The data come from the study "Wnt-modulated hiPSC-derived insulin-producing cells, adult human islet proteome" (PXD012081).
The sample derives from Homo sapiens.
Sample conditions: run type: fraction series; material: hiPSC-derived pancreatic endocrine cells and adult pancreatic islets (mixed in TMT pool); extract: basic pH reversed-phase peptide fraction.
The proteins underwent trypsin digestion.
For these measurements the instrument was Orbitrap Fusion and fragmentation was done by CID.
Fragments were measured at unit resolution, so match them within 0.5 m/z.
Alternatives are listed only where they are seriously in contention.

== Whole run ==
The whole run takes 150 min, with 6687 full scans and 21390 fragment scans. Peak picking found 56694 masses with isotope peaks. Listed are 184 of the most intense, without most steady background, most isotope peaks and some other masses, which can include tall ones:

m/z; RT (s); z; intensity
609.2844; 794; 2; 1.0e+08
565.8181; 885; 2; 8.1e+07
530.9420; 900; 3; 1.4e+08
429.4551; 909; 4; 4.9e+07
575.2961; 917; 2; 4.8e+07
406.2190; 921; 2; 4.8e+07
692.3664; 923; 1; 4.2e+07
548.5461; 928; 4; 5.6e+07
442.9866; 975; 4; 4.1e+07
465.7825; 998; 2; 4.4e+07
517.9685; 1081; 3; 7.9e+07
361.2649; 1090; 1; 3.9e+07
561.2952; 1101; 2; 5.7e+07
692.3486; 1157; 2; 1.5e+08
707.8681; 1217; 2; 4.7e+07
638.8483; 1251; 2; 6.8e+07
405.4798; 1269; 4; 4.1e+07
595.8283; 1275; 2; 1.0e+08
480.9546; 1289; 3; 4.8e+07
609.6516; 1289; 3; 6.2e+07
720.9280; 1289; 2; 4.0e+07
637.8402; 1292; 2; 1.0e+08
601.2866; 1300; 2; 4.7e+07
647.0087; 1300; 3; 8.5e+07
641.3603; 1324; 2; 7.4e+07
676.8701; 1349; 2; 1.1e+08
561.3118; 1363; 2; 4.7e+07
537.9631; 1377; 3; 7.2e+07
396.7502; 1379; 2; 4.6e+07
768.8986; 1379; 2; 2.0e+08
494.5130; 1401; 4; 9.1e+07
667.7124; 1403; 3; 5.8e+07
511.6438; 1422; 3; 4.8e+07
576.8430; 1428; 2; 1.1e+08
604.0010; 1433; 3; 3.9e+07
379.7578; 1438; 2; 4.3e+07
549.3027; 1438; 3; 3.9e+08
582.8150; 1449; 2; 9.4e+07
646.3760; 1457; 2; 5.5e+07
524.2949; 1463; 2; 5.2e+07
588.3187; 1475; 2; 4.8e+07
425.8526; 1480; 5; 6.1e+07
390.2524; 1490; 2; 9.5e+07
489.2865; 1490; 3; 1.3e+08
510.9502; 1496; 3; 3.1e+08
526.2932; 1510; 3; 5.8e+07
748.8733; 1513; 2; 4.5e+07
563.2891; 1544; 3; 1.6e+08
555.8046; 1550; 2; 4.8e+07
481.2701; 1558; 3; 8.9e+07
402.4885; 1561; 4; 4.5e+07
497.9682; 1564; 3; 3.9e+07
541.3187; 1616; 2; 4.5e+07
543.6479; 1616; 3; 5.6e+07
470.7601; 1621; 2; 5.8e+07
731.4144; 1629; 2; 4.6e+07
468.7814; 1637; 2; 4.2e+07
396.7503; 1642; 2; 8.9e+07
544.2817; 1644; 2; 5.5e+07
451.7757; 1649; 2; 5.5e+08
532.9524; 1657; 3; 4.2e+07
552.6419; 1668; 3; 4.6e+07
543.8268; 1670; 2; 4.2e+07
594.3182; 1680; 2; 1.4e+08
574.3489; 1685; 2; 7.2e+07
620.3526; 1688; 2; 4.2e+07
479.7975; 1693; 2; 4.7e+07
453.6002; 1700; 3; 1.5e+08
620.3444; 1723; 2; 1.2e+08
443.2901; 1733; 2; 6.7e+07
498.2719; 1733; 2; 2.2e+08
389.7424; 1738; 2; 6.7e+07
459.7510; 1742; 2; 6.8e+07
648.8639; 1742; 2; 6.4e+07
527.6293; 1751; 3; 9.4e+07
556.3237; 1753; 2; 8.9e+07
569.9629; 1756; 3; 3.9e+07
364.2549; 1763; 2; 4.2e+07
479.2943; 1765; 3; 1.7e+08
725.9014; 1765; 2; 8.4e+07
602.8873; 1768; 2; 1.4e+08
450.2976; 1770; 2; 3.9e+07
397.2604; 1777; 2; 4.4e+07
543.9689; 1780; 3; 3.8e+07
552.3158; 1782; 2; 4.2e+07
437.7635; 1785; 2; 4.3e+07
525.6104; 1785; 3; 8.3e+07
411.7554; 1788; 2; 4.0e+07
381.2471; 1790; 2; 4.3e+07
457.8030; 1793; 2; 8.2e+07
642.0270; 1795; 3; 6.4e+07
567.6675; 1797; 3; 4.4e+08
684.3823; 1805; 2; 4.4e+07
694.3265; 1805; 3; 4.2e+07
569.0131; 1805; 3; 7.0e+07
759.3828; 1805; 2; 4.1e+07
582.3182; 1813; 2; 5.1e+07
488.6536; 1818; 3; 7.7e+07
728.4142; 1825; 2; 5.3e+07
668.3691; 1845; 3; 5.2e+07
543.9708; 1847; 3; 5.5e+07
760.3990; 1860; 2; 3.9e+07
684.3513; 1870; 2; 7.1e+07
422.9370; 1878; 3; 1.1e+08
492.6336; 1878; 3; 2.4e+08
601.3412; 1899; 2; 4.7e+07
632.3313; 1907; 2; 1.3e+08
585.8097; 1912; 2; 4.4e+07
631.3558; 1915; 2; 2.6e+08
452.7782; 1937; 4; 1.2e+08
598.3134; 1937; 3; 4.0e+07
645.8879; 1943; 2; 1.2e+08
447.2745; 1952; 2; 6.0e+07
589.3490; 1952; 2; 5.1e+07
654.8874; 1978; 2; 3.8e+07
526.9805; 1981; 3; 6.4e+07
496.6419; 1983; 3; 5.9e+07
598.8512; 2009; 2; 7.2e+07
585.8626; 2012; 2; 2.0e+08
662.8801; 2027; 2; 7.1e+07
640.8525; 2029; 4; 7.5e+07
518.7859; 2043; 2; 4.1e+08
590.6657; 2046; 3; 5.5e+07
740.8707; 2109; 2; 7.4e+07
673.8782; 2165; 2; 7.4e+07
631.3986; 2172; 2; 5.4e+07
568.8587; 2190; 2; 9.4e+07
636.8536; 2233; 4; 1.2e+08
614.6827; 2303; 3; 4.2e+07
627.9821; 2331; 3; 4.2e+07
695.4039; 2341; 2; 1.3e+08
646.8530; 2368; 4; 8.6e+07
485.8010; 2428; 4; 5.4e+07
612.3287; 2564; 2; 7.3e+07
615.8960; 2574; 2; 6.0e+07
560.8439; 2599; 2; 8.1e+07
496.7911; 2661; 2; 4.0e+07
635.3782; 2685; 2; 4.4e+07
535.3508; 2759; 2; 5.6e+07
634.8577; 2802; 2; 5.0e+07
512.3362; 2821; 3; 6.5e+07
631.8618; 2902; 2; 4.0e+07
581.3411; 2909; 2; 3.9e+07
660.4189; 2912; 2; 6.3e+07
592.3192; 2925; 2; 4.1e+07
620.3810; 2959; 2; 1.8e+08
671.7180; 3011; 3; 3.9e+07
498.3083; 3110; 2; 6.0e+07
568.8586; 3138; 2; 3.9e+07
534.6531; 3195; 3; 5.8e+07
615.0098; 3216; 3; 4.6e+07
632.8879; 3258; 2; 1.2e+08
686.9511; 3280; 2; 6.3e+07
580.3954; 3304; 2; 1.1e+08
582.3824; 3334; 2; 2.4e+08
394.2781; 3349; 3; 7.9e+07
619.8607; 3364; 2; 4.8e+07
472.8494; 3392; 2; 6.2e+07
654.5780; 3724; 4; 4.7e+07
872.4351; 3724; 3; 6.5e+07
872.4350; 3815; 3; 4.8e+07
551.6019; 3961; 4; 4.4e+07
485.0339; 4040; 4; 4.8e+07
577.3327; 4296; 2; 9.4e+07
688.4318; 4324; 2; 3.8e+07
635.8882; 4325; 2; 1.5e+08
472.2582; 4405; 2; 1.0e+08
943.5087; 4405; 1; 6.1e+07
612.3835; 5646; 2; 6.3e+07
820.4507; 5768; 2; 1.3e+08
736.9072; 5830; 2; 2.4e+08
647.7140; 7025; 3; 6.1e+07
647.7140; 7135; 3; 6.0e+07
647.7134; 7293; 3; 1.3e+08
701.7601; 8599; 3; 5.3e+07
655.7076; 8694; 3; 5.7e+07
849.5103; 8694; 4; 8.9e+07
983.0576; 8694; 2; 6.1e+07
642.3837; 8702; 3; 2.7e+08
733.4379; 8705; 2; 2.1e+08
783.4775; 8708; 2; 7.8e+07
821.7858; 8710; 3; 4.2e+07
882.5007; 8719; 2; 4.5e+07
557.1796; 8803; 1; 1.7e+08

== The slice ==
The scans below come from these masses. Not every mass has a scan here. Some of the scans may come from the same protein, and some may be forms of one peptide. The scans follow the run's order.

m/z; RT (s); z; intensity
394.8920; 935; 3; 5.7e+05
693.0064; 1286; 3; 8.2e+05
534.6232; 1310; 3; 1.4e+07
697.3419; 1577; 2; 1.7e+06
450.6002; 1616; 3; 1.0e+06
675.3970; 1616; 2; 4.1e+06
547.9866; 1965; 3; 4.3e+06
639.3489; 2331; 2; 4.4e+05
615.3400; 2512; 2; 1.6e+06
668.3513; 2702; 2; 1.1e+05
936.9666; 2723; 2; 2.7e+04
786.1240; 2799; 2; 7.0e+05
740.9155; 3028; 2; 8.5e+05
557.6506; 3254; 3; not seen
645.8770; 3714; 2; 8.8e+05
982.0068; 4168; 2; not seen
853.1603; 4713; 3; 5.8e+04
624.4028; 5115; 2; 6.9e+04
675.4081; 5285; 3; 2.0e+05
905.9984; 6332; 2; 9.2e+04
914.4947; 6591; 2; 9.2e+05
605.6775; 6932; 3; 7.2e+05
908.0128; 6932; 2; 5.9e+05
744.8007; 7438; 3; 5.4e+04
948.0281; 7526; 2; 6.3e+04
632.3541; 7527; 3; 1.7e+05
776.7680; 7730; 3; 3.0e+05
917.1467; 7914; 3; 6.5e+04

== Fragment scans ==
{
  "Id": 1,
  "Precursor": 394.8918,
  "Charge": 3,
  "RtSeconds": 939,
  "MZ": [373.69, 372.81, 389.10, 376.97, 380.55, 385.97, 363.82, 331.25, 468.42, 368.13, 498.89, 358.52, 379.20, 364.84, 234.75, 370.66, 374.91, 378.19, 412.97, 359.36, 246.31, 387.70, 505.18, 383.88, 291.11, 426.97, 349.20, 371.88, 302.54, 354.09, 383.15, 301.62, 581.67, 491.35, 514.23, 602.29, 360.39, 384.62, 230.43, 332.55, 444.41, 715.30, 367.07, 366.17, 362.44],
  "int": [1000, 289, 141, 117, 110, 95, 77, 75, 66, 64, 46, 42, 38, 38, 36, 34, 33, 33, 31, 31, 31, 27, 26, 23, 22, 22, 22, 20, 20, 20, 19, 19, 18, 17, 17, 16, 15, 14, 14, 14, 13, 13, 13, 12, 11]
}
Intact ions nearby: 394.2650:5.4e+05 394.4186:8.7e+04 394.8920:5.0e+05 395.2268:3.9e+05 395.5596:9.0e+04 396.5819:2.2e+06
Peak identities: 234.75: y4 2+; 291.11: y5 2+; 331.25: y3; 376.97: b1; 389.10: precursor-H2O 3+; 426.97: b5 2+; 468.42: y4
Suggested sequence: [TMT6plex]-M[Oxidation]PQLHGVR (0.98)
Source protein: ORM1-like protein 1 (ORMDL1, Q9P0S3)

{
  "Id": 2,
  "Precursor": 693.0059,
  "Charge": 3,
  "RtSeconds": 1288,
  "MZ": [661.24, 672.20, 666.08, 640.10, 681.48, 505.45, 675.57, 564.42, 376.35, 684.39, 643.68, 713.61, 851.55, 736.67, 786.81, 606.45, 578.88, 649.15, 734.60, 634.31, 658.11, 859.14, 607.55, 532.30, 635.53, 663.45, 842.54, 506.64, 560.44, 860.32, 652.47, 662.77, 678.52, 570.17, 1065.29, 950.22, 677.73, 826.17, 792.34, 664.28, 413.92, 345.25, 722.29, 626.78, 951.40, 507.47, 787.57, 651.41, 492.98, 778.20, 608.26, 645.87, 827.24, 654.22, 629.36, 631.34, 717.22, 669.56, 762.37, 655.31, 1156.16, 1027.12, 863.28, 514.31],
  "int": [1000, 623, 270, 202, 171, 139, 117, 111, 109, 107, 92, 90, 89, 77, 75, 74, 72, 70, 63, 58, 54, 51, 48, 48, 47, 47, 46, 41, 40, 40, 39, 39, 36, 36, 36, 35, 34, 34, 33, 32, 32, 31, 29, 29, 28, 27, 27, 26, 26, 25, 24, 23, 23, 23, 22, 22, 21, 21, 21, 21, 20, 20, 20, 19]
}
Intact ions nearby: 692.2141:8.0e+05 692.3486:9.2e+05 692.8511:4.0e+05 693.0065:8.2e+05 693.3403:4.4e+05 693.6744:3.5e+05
Peak identities: 376.35: y1; 505.45: y2; 506.64: y2 iso1; 564.42: b7 2+; 606.45: y3; 672.20: b9 2+; 734.60: y4; 851.55: b12 2+ or y12-H2O 2+
Suggested sequence: [TMT6plex]-QM[Oxidation]PSHWDSEQTEK[TMT6plex] (0.99)
Source protein: PHD finger protein 12 (PHF12, Q96QT6)

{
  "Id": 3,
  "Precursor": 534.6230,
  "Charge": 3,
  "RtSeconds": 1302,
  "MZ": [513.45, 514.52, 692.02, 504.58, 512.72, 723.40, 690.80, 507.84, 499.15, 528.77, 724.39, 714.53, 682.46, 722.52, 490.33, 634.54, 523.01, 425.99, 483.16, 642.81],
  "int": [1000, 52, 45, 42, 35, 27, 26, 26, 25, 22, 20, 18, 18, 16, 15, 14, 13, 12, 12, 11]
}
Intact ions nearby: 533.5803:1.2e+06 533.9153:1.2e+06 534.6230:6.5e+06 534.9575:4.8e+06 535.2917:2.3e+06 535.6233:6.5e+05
Peak identities: 504.58: b4 2+; 528.77: precursor-H2O 3+
Suggested sequence: [TMT6plex]-QK[TMT6plex]YEM[Oxidation]LC[Carbamidomethyl]R (0.90)
Source protein: Prolyl 4-hydroxylase subunit alpha-1 (P4HA1, P13674)

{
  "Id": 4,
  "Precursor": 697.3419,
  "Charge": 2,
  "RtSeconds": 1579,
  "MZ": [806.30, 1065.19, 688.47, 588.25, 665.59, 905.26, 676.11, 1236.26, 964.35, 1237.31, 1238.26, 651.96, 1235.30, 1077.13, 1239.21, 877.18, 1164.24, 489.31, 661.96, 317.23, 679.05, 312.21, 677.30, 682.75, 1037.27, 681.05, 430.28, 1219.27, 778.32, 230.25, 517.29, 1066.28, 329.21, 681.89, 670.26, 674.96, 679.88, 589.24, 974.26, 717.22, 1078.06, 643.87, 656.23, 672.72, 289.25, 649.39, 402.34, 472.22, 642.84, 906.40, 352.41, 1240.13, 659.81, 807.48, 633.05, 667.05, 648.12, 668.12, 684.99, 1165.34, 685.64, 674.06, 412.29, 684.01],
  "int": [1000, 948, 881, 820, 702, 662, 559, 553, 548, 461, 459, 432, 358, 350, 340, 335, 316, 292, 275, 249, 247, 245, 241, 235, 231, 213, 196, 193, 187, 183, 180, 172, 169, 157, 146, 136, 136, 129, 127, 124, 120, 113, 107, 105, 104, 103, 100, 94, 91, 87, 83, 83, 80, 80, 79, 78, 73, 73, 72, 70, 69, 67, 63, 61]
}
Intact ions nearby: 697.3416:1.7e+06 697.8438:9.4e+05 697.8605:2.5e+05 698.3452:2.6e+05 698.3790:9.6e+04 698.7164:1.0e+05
Peak identities: 289.25: a1; 317.23: b1; 329.21: y3; 402.34: a2; 412.29: b2-H2O; 430.28: b2; 472.22: y4-NH3; 489.31: a3 or y4; 517.29: b3; 588.25: y5; 589.24: y5 iso1; 649.39: a4; 688.47: precursor-H2O 2+; 717.22: y6; 806.30: b5; 807.48: b5 iso1; 877.18: y7; 905.26: b6; 906.40: b6 iso1; 964.35: y8; 1065.19: b7; 1066.28: b7 iso1; 1077.13: y9; 1078.06: y9 iso1
Suggested sequence: [TMT6plex]-SLSC[Carbamidomethyl]EVC[Carbamidomethyl]PGR (0.99)
Source protein: Folliculin (FLCN, Q8NFG4)

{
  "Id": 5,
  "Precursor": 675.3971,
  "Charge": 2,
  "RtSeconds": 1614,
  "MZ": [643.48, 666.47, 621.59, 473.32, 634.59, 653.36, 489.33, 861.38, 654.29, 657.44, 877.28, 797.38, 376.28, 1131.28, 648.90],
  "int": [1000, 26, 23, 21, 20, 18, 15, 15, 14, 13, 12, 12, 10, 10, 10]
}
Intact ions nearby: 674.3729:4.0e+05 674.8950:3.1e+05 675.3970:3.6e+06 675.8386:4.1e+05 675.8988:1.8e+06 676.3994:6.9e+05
Peak identities: 376.28: y1; 489.33: b3; 634.59: y3-NH3; 666.47: precursor-H2O 2+
Suggested sequence: [TMT6plex]-GTTPLM[Oxidation]QK[TMT6plex] (0.90)
Source protein: a variant or close relative of Catenin delta-1 (CTNND1, O60716)

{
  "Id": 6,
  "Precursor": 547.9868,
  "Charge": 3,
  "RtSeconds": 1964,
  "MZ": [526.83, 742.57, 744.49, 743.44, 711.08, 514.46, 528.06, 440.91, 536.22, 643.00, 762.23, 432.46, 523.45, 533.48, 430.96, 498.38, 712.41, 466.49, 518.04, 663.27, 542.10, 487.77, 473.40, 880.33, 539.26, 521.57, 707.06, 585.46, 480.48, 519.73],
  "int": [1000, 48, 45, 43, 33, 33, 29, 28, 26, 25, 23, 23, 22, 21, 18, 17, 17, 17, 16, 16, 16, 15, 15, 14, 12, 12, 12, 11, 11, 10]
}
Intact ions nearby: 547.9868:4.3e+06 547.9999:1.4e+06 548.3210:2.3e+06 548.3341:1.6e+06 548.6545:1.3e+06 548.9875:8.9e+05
Peak identities: 536.22: y2
Suggested sequence: [TMT6plex]-K[TMT6plex]LC[Carbamidomethyl]VM[Oxidation]C[Carbamidomethyl]K[TMT6plex] (0.90)
Source protein: Zinc finger MYM-type protein 2 (ZMYM2, Q9UBW7)

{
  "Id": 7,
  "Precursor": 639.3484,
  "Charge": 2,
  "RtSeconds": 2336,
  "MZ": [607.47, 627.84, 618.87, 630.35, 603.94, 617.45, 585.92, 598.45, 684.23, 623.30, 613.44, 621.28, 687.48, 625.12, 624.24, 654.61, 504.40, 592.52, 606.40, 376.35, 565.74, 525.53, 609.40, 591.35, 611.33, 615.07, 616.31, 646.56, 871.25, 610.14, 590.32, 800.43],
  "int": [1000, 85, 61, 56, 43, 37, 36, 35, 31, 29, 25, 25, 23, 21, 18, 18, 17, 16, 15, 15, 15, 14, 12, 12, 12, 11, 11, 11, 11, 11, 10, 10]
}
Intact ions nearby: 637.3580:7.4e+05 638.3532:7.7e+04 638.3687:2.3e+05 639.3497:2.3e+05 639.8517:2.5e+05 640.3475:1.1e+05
Peak identities: 630.35: precursor-H2O 2+; 687.48: y6
Suggested sequence: [TMT6plex]-TM[Oxidation]LPVGC[Carbamidomethyl]VR (0.90)
Source protein: Folliculin (FLCN, Q8NFG4)

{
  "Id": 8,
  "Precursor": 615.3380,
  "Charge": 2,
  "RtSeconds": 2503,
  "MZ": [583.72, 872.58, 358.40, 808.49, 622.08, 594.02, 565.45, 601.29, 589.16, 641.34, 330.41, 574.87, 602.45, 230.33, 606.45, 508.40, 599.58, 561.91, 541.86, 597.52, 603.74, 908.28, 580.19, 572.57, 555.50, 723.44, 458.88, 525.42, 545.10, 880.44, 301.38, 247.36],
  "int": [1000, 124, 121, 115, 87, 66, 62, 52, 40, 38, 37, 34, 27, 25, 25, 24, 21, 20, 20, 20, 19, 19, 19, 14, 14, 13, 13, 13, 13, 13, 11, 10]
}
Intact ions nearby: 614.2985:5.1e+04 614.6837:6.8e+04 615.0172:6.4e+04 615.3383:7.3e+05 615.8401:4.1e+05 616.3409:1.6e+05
Peak identities: 330.41: a1; 358.40: b1; 589.16: y5; 606.45: precursor-H2O 2+; 641.34: b3; 872.58: y7
Suggested sequence: [TMT6plex]-QPWPGIM[Oxidation]R (0.90)
Source protein: Acetyl-coenzyme A synthetase, cytoplasmic (ACSS2, Q9NR19)

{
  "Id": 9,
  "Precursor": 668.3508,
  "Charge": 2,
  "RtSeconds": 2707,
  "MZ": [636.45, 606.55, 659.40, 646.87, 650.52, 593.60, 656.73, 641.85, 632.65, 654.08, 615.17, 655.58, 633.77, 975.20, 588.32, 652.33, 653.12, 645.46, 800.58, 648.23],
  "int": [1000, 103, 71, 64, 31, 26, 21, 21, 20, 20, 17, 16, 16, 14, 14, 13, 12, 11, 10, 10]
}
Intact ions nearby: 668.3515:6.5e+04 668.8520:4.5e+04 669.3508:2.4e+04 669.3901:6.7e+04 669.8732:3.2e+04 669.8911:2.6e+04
Peak identities: 659.40: precursor-H2O 2+
Suggested sequence: [TMT6plex]-LEM[Oxidation]EQVWR (0.90)
Source protein: Lysosomal alpha-mannosidase (MAN2B1, O00754)

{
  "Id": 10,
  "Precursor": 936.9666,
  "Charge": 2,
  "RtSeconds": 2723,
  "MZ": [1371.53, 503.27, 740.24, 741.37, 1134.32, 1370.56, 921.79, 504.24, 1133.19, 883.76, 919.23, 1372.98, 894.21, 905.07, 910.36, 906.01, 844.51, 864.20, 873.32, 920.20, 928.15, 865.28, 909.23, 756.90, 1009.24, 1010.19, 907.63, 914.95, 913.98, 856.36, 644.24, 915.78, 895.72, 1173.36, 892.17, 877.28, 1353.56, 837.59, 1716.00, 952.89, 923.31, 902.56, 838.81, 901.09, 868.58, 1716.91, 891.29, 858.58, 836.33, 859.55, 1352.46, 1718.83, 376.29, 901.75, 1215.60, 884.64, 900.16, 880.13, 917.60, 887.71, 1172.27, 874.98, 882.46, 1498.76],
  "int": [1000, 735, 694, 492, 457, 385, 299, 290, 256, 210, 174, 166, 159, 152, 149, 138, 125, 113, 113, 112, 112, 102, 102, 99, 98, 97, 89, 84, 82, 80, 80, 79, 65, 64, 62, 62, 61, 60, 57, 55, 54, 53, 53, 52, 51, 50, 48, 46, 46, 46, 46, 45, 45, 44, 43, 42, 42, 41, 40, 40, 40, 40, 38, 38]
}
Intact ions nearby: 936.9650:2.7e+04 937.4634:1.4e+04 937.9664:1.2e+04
Peak identities: 376.29: y1; 503.27: b3; 504.24: b3 iso1; 740.24: y4; 836.33: a6; 864.20: b6; 928.15: precursor-H2O 2+; 1009.24: y7; 1133.19: b9; 1173.36: b10-NH3; 1352.46: y10-H2O; 1353.56: y10-NH3; 1370.56: y10
Suggested sequence: [TMT6plex]-GTDPTYGPN[Deamidated]GC[Carbamidomethyl]FK[TMT6plex] (0.95)
Source protein: Inhibitor of nuclear factor kappa-B kinase subunit beta (IKBKB, O14920)

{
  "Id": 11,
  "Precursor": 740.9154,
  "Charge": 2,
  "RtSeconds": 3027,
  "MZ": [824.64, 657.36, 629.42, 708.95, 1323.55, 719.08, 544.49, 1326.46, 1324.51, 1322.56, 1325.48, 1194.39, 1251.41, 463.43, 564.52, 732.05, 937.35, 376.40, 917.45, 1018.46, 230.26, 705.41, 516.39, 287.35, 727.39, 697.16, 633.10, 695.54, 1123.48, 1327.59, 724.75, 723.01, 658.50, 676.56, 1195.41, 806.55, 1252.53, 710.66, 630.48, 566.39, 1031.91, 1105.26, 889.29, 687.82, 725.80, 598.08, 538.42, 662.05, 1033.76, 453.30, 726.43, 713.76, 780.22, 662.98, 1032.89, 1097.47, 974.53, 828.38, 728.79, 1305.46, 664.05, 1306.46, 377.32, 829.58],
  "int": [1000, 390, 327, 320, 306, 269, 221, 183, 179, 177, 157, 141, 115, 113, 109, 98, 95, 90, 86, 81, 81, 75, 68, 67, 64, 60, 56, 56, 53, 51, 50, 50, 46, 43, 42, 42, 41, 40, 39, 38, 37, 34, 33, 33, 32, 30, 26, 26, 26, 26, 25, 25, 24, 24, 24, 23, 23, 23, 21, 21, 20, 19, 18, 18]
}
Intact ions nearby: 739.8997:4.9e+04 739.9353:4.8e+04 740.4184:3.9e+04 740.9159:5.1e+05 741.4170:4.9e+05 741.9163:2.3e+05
Peak identities: 287.35: b1; 376.40: y1; 377.32: y1 iso1; 463.43: y2; 516.39: a3; 544.49: b3; 564.52: y3; 598.08: y8 2+; 629.42: a4; 657.36: b4; 658.50: b4 iso1; 726.43: a5; 727.39: y4; 732.05: precursor-H2O 2+; 806.55: y5-H2O; 824.64: y5; 917.45: b6; 937.35: y6; 1018.46: b7
Suggested sequence: [TMT6plex]-GPC[Carbamidomethyl]LPYTSK[TMT6plex] (0.99)
Source protein: Dymeclin (DYM, Q7RTS9)

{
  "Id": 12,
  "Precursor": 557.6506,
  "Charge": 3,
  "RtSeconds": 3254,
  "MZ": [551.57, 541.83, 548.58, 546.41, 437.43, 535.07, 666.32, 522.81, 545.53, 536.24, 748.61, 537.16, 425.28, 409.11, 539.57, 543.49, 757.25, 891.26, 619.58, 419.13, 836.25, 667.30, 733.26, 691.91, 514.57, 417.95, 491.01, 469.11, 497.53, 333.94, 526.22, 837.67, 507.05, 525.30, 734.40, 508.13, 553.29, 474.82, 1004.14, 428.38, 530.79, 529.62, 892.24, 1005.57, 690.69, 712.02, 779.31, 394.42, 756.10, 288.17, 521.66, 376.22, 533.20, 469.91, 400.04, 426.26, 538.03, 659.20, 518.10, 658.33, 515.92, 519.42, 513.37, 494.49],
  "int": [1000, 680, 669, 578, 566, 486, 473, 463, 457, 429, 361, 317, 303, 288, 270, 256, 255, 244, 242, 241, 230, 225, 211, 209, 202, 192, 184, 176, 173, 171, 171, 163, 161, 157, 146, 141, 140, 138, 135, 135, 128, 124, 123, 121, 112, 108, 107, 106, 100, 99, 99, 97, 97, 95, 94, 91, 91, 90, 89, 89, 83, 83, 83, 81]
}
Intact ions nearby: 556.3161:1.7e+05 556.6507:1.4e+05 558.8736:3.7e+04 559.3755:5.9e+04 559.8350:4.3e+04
Peak identities: 288.17: y2; 425.28: y3; 426.26: y3 iso1; 437.43: b7-H2O 2+; 469.11: y8 2+; 526.22: y9 2+; 535.07: y4-H2O; 551.57: precursor-H2O 3+; 553.29: y4; 666.32: y5; 667.30: y5 iso1; 691.91: b11 2+; 733.26: b5; 748.61: b12 2+; 779.31: y6; 891.26: b7; 892.24: b7 iso1
Suggested sequence: [TMT6plex]-AFNGNTGLIQHLR via the M+1 peak (0.99)
Source protein: Zinc finger protein with KRAB and SCAN domains 8 (ZKSCAN8, Q15776)

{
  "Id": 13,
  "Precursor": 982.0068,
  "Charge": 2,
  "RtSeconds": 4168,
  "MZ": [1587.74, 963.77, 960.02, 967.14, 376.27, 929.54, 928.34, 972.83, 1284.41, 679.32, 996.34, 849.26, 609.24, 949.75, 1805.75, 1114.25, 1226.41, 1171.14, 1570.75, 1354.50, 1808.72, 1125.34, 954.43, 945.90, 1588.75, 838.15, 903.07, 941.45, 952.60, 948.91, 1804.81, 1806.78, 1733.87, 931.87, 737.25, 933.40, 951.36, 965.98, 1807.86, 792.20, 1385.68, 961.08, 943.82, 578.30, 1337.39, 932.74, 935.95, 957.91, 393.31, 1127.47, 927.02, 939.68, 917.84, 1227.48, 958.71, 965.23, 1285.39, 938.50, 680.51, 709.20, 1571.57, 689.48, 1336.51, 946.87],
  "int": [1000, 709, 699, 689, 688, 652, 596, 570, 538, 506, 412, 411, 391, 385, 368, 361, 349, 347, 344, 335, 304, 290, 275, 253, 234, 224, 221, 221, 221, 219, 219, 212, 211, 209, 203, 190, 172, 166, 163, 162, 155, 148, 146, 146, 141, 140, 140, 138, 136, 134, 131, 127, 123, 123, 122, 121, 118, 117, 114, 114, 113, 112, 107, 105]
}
Peak identities: 376.27: y1; 578.30: y3; 609.24: b3; 679.32: y4; 680.51: y4 iso1; 709.20: a4; 737.25: b4; 792.20: y5; 838.15: b5; 849.26: y6; 967.14: b6; 972.83: precursor-H2O 2+; 996.34: y7; 1114.25: b7; 1125.34: y8; 1171.14: b8; 1226.41: y9; 1227.48: y9 iso1; 1284.41: b9; 1285.39: b9 iso1; 1336.51: y10-H2O; 1337.39: y10-NH3; 1354.50: y10; 1385.68: b10; 1570.75: y12; 1571.57: y12 iso1; 1587.74: b12; 1588.75: b12 iso1
Suggested sequence: [TMT6plex]-YSEQTEFGITSDK[TMT6plex] (0.99)
Source protein: Inhibitor of nuclear factor kappa-B kinase subunit beta (IKBKB, O14920)

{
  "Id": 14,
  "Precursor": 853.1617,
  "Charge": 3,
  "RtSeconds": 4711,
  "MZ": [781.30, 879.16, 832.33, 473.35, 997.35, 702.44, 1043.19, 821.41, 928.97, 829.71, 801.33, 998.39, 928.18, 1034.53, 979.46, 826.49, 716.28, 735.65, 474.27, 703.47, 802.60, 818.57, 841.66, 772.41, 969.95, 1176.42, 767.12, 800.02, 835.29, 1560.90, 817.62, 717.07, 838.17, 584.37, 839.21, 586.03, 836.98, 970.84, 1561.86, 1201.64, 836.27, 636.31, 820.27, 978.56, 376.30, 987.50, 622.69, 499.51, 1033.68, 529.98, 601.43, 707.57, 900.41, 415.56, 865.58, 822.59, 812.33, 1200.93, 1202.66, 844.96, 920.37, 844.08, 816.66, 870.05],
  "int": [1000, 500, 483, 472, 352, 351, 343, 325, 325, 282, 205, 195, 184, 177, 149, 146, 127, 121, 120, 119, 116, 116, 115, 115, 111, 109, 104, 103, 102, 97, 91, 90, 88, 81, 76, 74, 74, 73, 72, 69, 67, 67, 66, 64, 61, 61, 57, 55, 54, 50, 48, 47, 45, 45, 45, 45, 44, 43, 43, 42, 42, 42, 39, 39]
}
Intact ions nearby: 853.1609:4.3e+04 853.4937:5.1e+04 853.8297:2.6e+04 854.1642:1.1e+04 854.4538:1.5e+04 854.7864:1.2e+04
Peak identities: 376.30: y1; 415.56: b3 2+; 473.35: y2; 474.27: y2 iso1; 499.51: y7 2+; 584.37: y3-NH3; 586.03: b6 2+; 601.43: y3; 636.31: b7 2+; 702.44: y4; 703.47: y4 iso1; 707.57: b8-H2O 2+; 716.28: b8 2+; 772.41: b9-NH3 2+ or b9-H2O 2+; 781.30: b9 2+; 801.33: y5; 829.71: b10 2+ or b3; 870.05: b11-H2O 2+; 879.16: b11 2+; 900.41: y6; 928.97: b12 2+; 969.95: b13-H2O 2+; 979.46: b13 2+ or y7-H2O; 997.35: y7; 998.39: y7 iso1; 1034.53: b14-NH3 2+ or b14-H2O 2+; 1043.19: b14 2+; 1560.90: b9; 1561.86: b9 iso1
Suggested sequence: [TMT6plex]-IK[TMT6plex]ELNNTC[Carbamidomethyl]EPVVTQPK[TMT6plex] (0.99)
Source protein: Heat shock protein 105 kDa (HSPH1, Q92598)

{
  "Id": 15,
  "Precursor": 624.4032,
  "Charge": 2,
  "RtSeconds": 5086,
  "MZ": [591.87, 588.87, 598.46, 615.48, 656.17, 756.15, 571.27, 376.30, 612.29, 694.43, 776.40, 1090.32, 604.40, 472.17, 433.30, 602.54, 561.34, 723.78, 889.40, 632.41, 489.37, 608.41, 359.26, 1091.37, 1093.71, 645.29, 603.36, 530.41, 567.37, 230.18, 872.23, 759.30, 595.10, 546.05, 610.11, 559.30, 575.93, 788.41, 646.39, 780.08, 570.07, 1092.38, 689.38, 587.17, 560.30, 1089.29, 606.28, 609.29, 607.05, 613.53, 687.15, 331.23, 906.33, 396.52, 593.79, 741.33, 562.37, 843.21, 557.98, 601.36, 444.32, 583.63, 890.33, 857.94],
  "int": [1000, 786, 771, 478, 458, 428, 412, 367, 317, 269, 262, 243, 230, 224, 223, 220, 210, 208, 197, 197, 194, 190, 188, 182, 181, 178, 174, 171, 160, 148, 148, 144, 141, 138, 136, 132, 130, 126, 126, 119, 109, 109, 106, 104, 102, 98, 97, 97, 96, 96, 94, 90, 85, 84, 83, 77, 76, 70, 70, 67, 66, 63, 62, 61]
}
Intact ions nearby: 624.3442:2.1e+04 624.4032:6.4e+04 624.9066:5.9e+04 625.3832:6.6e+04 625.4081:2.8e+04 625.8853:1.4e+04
Peak identities: 331.23: a1; 359.26: b1; 376.30: y1; 444.32: a2; 472.17: b2; 489.37: y2; 559.30: b3; 602.54: y3; 615.48: precursor-H2O 2+; 689.38: y4; 741.33: b5-H2O; 776.40: y5
Suggested sequence: [TMT6plex]-ELSSLIK[TMT6plex] (0.55); alternatively [TMT6plex]-EISSILK[TMT6plex] (0.15); alternatively [TMT6plex]-ELSSIIK[TMT6plex] (0.15); alternatively [TMT6plex]-ELSSILK[TMT6plex] (0.15)
Source protein: Hormone-sensitive lipase (LIPE, Q05469) (or a close relative)

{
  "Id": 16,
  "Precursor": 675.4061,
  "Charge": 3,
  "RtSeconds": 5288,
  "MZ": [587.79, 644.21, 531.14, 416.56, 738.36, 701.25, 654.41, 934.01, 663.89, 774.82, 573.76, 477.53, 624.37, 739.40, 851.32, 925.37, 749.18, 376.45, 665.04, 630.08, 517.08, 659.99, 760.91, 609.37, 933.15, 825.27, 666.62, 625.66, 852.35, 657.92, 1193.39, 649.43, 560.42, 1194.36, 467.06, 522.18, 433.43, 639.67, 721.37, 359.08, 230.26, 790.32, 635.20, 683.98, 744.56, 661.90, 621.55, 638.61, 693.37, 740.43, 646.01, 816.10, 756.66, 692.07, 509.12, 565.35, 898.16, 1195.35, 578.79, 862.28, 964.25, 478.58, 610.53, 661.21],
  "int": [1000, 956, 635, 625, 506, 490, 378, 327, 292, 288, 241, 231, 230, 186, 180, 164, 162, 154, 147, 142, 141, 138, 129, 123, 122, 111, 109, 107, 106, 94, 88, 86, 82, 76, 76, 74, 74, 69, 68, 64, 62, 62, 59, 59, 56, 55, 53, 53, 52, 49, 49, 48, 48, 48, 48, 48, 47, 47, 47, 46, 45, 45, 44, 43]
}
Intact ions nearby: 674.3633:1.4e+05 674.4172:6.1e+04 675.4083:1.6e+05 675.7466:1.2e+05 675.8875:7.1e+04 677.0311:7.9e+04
Peak identities: 376.45: y1; 416.56: b3 2+; 467.06: b4 2+; 477.53: y2; 478.58: y2 iso1; 531.14: b5 2+; 587.79: b6 2+; 624.37: y3; 644.21: b7 2+; 646.01: y9-H2O 2+; 692.07: b8-H2O 2+; 701.25: b8 2+; 738.36: y4; 739.40: y4 iso1; 774.82: b9 2+; 816.10: b10-H2O 2+; 825.27: b10 2+
Suggested sequence: [TMT6plex]-K[TMT6plex]EDTQLINFTK[TMT6plex] (0.99)
Source protein: Serpin I2 (SERPINI2, O75830)

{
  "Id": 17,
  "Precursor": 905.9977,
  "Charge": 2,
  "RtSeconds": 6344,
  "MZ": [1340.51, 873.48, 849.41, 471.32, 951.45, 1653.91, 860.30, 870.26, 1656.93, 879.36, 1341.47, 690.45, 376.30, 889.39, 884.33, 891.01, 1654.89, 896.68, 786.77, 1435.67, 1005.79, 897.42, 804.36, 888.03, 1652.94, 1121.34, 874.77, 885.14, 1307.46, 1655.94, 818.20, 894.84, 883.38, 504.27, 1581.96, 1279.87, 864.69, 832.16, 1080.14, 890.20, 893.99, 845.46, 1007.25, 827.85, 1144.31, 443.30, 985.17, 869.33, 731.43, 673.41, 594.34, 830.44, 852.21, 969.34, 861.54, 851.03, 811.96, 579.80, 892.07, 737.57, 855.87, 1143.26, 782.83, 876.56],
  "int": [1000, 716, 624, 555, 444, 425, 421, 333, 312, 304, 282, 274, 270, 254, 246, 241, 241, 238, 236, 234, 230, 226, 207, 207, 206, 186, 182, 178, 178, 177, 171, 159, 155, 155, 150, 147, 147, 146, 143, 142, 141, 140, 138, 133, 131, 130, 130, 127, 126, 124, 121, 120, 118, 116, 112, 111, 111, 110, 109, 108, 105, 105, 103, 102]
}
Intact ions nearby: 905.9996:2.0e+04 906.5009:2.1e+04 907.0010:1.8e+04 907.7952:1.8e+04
Peak identities: 376.30: y1; 443.30: a2; 471.32: b2; 504.27: y2; 673.41: y3-NH3; 690.45: y3; 731.43: b4; 804.36: y4; 849.41: y9 2+; 860.30: b5; 951.45: y5; 1121.34: b7; 1307.46: b8; 1340.51: y8; 1341.47: y8 iso1; 1435.67: b9
Suggested sequence: [Acetyl]-AK[TMT6plex]PYEFNWQK[TMT6plex] (0.99)
Source protein: 1-phosphatidylinositol 4,5-bisphosphate phosphodiesterase beta-4 (PLCB4, Q15147)

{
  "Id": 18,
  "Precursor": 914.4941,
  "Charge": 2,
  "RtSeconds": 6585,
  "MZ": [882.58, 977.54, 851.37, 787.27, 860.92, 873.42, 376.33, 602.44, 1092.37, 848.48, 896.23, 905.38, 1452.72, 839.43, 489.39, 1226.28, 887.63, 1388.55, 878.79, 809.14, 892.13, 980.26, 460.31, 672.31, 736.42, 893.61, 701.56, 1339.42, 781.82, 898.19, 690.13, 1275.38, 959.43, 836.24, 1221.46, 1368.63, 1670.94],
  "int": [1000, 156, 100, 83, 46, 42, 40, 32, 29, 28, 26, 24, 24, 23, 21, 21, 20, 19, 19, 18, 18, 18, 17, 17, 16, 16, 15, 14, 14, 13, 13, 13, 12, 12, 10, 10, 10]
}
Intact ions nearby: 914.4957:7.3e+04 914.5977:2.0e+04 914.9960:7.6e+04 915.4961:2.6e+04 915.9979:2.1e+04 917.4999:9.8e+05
Peak identities: 376.33: y1; 489.39: y2; 602.44: y3; 701.56: y4; 848.48: y5; 851.37: b5; 905.38: precursor-H2O 2+; 977.54: y6; 1452.72: b10
Suggested sequence: [TMT6plex]-TEM[Oxidation]EN[Deamidated]EFVLIK[TMT6plex] (0.99)
Source protein: Keratin, type II cytoskeletal 8 (KRT8, P05787) (or a close relative)

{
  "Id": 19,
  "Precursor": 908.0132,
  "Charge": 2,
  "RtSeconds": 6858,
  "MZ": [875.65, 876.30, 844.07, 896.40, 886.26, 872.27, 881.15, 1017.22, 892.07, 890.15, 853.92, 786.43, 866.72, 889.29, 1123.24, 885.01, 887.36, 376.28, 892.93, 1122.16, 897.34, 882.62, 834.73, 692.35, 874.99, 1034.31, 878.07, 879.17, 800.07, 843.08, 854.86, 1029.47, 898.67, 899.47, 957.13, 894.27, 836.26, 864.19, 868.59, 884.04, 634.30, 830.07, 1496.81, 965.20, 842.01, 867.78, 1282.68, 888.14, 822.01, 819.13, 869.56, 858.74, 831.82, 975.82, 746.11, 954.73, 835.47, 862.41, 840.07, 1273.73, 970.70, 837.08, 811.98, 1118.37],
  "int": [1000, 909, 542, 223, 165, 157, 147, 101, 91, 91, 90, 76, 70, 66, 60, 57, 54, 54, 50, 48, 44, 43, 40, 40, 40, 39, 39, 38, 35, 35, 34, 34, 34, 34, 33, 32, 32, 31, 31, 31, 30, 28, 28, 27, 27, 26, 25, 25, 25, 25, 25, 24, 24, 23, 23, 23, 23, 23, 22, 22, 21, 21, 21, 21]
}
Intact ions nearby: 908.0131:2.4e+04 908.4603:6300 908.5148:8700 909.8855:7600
Peak identities: 376.28: y1; 634.30: b4; 786.43: y5; 1029.47: b7
Suggested sequence: [TMT6plex]-TM[Oxidation]GVM[Oxidation]FTPLTVK[TMT6plex] (0.90)
Source protein: Eukaryotic translation initiation factor 3 subunit F (EIF3F, O00303)

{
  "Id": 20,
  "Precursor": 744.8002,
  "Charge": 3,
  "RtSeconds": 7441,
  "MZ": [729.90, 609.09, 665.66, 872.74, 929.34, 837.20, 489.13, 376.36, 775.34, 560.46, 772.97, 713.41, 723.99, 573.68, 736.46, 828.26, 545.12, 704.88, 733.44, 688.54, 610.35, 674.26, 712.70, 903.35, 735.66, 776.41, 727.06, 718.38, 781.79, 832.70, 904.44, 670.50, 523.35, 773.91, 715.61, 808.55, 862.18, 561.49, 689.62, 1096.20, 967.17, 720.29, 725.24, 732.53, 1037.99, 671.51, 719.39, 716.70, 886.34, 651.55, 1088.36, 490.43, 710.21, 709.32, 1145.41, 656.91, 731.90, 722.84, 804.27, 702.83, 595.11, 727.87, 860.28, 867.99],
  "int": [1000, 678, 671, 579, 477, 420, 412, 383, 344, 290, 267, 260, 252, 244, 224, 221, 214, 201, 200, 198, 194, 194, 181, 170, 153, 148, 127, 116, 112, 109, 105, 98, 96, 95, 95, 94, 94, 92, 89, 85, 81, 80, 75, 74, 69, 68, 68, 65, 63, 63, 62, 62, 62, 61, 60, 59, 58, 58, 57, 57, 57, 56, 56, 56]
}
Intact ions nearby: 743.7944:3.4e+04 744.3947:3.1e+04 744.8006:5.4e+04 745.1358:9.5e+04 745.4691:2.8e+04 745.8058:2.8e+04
Peak identities: 376.36: y1; 489.13: y2; 560.46: y3; 561.49: y3 iso1; 573.68: b7 2+; 609.09: b8 2+; 665.66: b9 2+; 674.26: b2; 688.54: y4; 689.62: y4 iso1; 720.29: b10-H2O 2+ or y12-H2O 2+; 729.90: y12 2+ or b10 2+; 772.97: b11 2+; 775.34: y5 or b3; 837.20: b12 2+; 872.74: b13 2+; 886.34: y6-NH3; 903.35: y6; 904.44: y6 iso1; 929.34: b14 2+; 1145.41: b7
Suggested sequence: [TMT6plex]-K[TMT6plex]STSLLGALQSQAIK[TMT6plex] (0.99)
Source protein: Vacuolar protein sorting-associated protein 54 (VPS54, Q9P1Q0)

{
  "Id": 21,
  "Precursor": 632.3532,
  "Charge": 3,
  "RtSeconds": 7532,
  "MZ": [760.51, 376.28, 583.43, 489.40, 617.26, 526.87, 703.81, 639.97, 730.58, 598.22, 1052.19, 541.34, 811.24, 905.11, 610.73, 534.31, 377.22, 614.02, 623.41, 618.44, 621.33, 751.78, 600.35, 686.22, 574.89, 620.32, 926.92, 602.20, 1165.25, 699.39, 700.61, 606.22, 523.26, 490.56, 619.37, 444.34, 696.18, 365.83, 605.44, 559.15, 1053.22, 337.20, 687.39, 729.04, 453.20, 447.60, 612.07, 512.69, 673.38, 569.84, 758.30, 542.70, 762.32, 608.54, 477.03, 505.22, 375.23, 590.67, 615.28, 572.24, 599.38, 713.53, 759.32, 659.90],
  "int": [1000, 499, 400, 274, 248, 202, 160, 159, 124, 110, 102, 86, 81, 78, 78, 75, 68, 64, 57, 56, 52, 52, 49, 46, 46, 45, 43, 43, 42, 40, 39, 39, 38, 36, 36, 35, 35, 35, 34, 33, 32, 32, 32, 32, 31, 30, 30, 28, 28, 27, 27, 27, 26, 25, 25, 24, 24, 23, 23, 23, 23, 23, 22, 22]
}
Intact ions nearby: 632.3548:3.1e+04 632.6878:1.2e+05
Peak identities: 376.28: y1; 377.22: y1 iso1; 489.40: y2; 490.56: y2 iso1; 526.87: b7 2+; 583.43: b8 2+; 617.26: y3; 618.44: y3 iso1; 639.97: b9 2+; 703.81: b10 2+; 730.58: y4; 760.51: b11 2+; 1052.19: b7; 1053.22: b7 iso1
Suggested sequence: [TMT6plex]-C[Carbamidomethyl]ENQSGFILQLK[TMT6plex] (0.99)
Source protein: Microtubule-associated tumor suppressor 1 (MTUS1, Q9ULD2)

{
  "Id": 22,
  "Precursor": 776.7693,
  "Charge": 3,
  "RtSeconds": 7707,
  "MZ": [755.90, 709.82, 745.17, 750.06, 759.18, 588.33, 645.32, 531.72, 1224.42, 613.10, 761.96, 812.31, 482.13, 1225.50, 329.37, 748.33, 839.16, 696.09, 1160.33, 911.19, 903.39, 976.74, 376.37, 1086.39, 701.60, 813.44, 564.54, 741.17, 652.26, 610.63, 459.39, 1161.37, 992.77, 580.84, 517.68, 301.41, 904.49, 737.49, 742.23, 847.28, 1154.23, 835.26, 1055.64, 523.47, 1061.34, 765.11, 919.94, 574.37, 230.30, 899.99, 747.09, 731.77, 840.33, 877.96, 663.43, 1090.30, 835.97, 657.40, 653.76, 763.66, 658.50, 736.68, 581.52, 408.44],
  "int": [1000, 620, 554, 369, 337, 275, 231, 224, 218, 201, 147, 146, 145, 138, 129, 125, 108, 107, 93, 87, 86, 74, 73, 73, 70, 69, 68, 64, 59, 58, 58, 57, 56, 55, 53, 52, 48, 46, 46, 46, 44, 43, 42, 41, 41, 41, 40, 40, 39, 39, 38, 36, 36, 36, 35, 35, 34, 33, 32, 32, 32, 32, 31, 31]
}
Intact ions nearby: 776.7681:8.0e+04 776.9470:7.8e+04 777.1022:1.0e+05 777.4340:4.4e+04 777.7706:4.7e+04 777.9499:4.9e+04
Peak identities: 376.37: y1; 482.13: b4 2+; 531.72: b5 2+; 588.33: b6 2+; 645.32: b7 2+; 652.26: y3; 709.82: b8 2+; 748.33: y10-H2O 2+; 750.06: b9-H2O 2+; 759.18: b9 2+; 812.31: y4; 813.44: y4 iso1; 839.16: b10 2+; 903.39: b11 2+; 911.19: y5; 992.77: y12 2+
Suggested sequence: [TMT6plex]-DK[TMT6plex]LFVINEVC[Carbamidomethyl]EM[Oxidation]K[TMT6plex] (0.99)
Source protein: Ribosome biogenesis protein BRX1 homolog (BRIX1, Q8TDN6)

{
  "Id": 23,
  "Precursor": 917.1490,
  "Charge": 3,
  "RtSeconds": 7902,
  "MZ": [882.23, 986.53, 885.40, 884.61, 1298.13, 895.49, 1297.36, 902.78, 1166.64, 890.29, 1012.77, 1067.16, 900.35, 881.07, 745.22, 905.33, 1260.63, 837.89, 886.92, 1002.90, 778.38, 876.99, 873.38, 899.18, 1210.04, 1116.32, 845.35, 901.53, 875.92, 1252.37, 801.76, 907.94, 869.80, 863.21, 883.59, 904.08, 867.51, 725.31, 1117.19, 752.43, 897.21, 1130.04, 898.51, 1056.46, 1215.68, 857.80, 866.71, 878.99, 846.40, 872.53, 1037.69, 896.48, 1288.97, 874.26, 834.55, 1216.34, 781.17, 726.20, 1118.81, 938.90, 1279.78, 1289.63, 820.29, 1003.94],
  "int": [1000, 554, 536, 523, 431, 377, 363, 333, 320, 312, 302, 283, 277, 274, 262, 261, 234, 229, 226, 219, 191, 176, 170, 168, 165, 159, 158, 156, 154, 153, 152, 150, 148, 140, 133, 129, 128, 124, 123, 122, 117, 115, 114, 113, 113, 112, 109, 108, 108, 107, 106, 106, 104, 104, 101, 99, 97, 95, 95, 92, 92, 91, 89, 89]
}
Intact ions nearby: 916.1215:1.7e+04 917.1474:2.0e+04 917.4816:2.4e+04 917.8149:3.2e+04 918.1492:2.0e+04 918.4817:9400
Peak identities: 725.31: b4; 745.22: y8; 873.38: y9; 874.26: y9 iso1; 882.23: b14 2+; 938.90: b15 2+; 986.53: y10; 1002.90: b16 2+; 1012.77: y20 2+; 1056.46: y21 2+; 1067.16: b17 2+; 1130.04: y22 2+; 1210.04: y23 2+
Suggested sequence: [TMT6plex]-TC[Carbamidomethyl]FSPNRVIGLSSDLQQVGGASAR (0.99)
Source protein: Eukaryotic translation initiation factor 3 subunit F (EIF3F, O00303)

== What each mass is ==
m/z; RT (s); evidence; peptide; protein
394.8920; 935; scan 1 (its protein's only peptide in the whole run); [TMT6plex]-M[Oxidation]PQLHGVR; ORMDL1 (rests on one peptide)
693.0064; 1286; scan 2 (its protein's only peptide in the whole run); [TMT6plex]-QM[Oxidation]PSHWDSEQTEK[TMT6plex]; PHF12 (rests on one peptide)
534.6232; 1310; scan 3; [TMT6plex]-QK[TMT6plex]YEM[Oxidation]LC[Carbamidomethyl]R; P4HA1
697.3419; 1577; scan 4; [TMT6plex]-SLSC[Carbamidomethyl]EVC[Carbamidomethyl]PGR; FLCN
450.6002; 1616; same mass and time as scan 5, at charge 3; [TMT6plex]-GTTPLM[Oxidation]QK[TMT6plex]; a variant or close relative of CTNND1
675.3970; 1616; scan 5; [TMT6plex]-GTTPLM[Oxidation]QK[TMT6plex]; a variant or close relative of CTNND1
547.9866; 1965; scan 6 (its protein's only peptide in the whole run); [TMT6plex]-K[TMT6plex]LC[Carbamidomethyl]VM[Oxidation]C[Carbamidomethyl]K[TMT6plex]; ZMYM2 (rests on one peptide)
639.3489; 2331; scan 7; [TMT6plex]-TM[Oxidation]LPVGC[Carbamidomethyl]VR; FLCN
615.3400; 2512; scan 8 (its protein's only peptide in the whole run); [TMT6plex]-QPWPGIM[Oxidation]R; ACSS2 (rests on one peptide)
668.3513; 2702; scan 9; [TMT6plex]-LEM[Oxidation]EQVWR; MAN2B1
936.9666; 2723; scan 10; [TMT6plex]-GTDPTYGPN[Deamidated]GC[Carbamidomethyl]FK[TMT6plex]; IKBKB
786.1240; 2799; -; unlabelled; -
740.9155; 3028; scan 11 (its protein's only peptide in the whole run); [TMT6plex]-GPC[Carbamidomethyl]LPYTSK[TMT6plex]; DYM (rests on one peptide)
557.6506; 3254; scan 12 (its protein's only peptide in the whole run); [TMT6plex]-AFNGNTGLIQHLR via the M+1 peak; ZKSCAN8 (rests on one peptide)
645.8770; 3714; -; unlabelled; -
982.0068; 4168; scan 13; [TMT6plex]-YSEQTEFGITSDK[TMT6plex]; IKBKB
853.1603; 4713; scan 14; [TMT6plex]-IK[TMT6plex]ELNNTC[Carbamidomethyl]EPVVTQPK[TMT6plex]; HSPH1
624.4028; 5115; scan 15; [TMT6plex]-ELSSLIK[TMT6plex] (I or L uncertain); LIPE (or a close relative)
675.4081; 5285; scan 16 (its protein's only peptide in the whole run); [TMT6plex]-K[TMT6plex]EDTQLINFTK[TMT6plex]; SERPINI2 (rests on one peptide)
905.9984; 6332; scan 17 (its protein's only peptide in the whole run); [Acetyl]-AK[TMT6plex]PYEFNWQK[TMT6plex]; PLCB4 (rests on one peptide)
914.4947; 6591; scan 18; [TMT6plex]-TEM[Oxidation]EN[Deamidated]EFVLIK[TMT6plex]; KRT8 (or a close relative)
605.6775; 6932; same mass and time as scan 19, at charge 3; [TMT6plex]-TM[Oxidation]GVM[Oxidation]FTPLTVK[TMT6plex]; EIF3F
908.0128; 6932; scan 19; [TMT6plex]-TM[Oxidation]GVM[Oxidation]FTPLTVK[TMT6plex]; EIF3F
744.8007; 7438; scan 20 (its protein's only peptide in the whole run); [TMT6plex]-K[TMT6plex]STSLLGALQSQAIK[TMT6plex]; VPS54 (rests on one peptide)
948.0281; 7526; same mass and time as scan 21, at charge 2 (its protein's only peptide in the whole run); [TMT6plex]-C[Carbamidomethyl]ENQSGFILQLK[TMT6plex]; MTUS1 (rests on one peptide)
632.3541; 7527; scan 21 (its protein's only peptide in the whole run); [TMT6plex]-C[Carbamidomethyl]ENQSGFILQLK[TMT6plex]; MTUS1 (rests on one peptide)
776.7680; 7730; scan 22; [TMT6plex]-DK[TMT6plex]LFVINEVC[Carbamidomethyl]EM[Oxidation]K[TMT6plex]; BRIX1
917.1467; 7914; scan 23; [TMT6plex]-TC[Carbamidomethyl]FSPNRVIGLSSDLQQVGGASAR; EIF3F

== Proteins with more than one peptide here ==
- Scans 4 and 7: 2 peptides of Folliculin (FLCN, Q8NFG4). These scans cover residues 128-137 and 393-401 of its 579 residues.
- Scans 10 and 13: 2 peptides of Inhibitor of nuclear factor kappa-B kinase subunit beta (IKBKB, O14920). These scans cover residues 289-301 and 497-509 of its 756 residues.
- Scans 19 and 23: 2 peptides of Eukaryotic translation initiation factor 3 subunit F (EIF3F, O00303). These scans cover residues 227-238 and 255-278 of its 357 residues.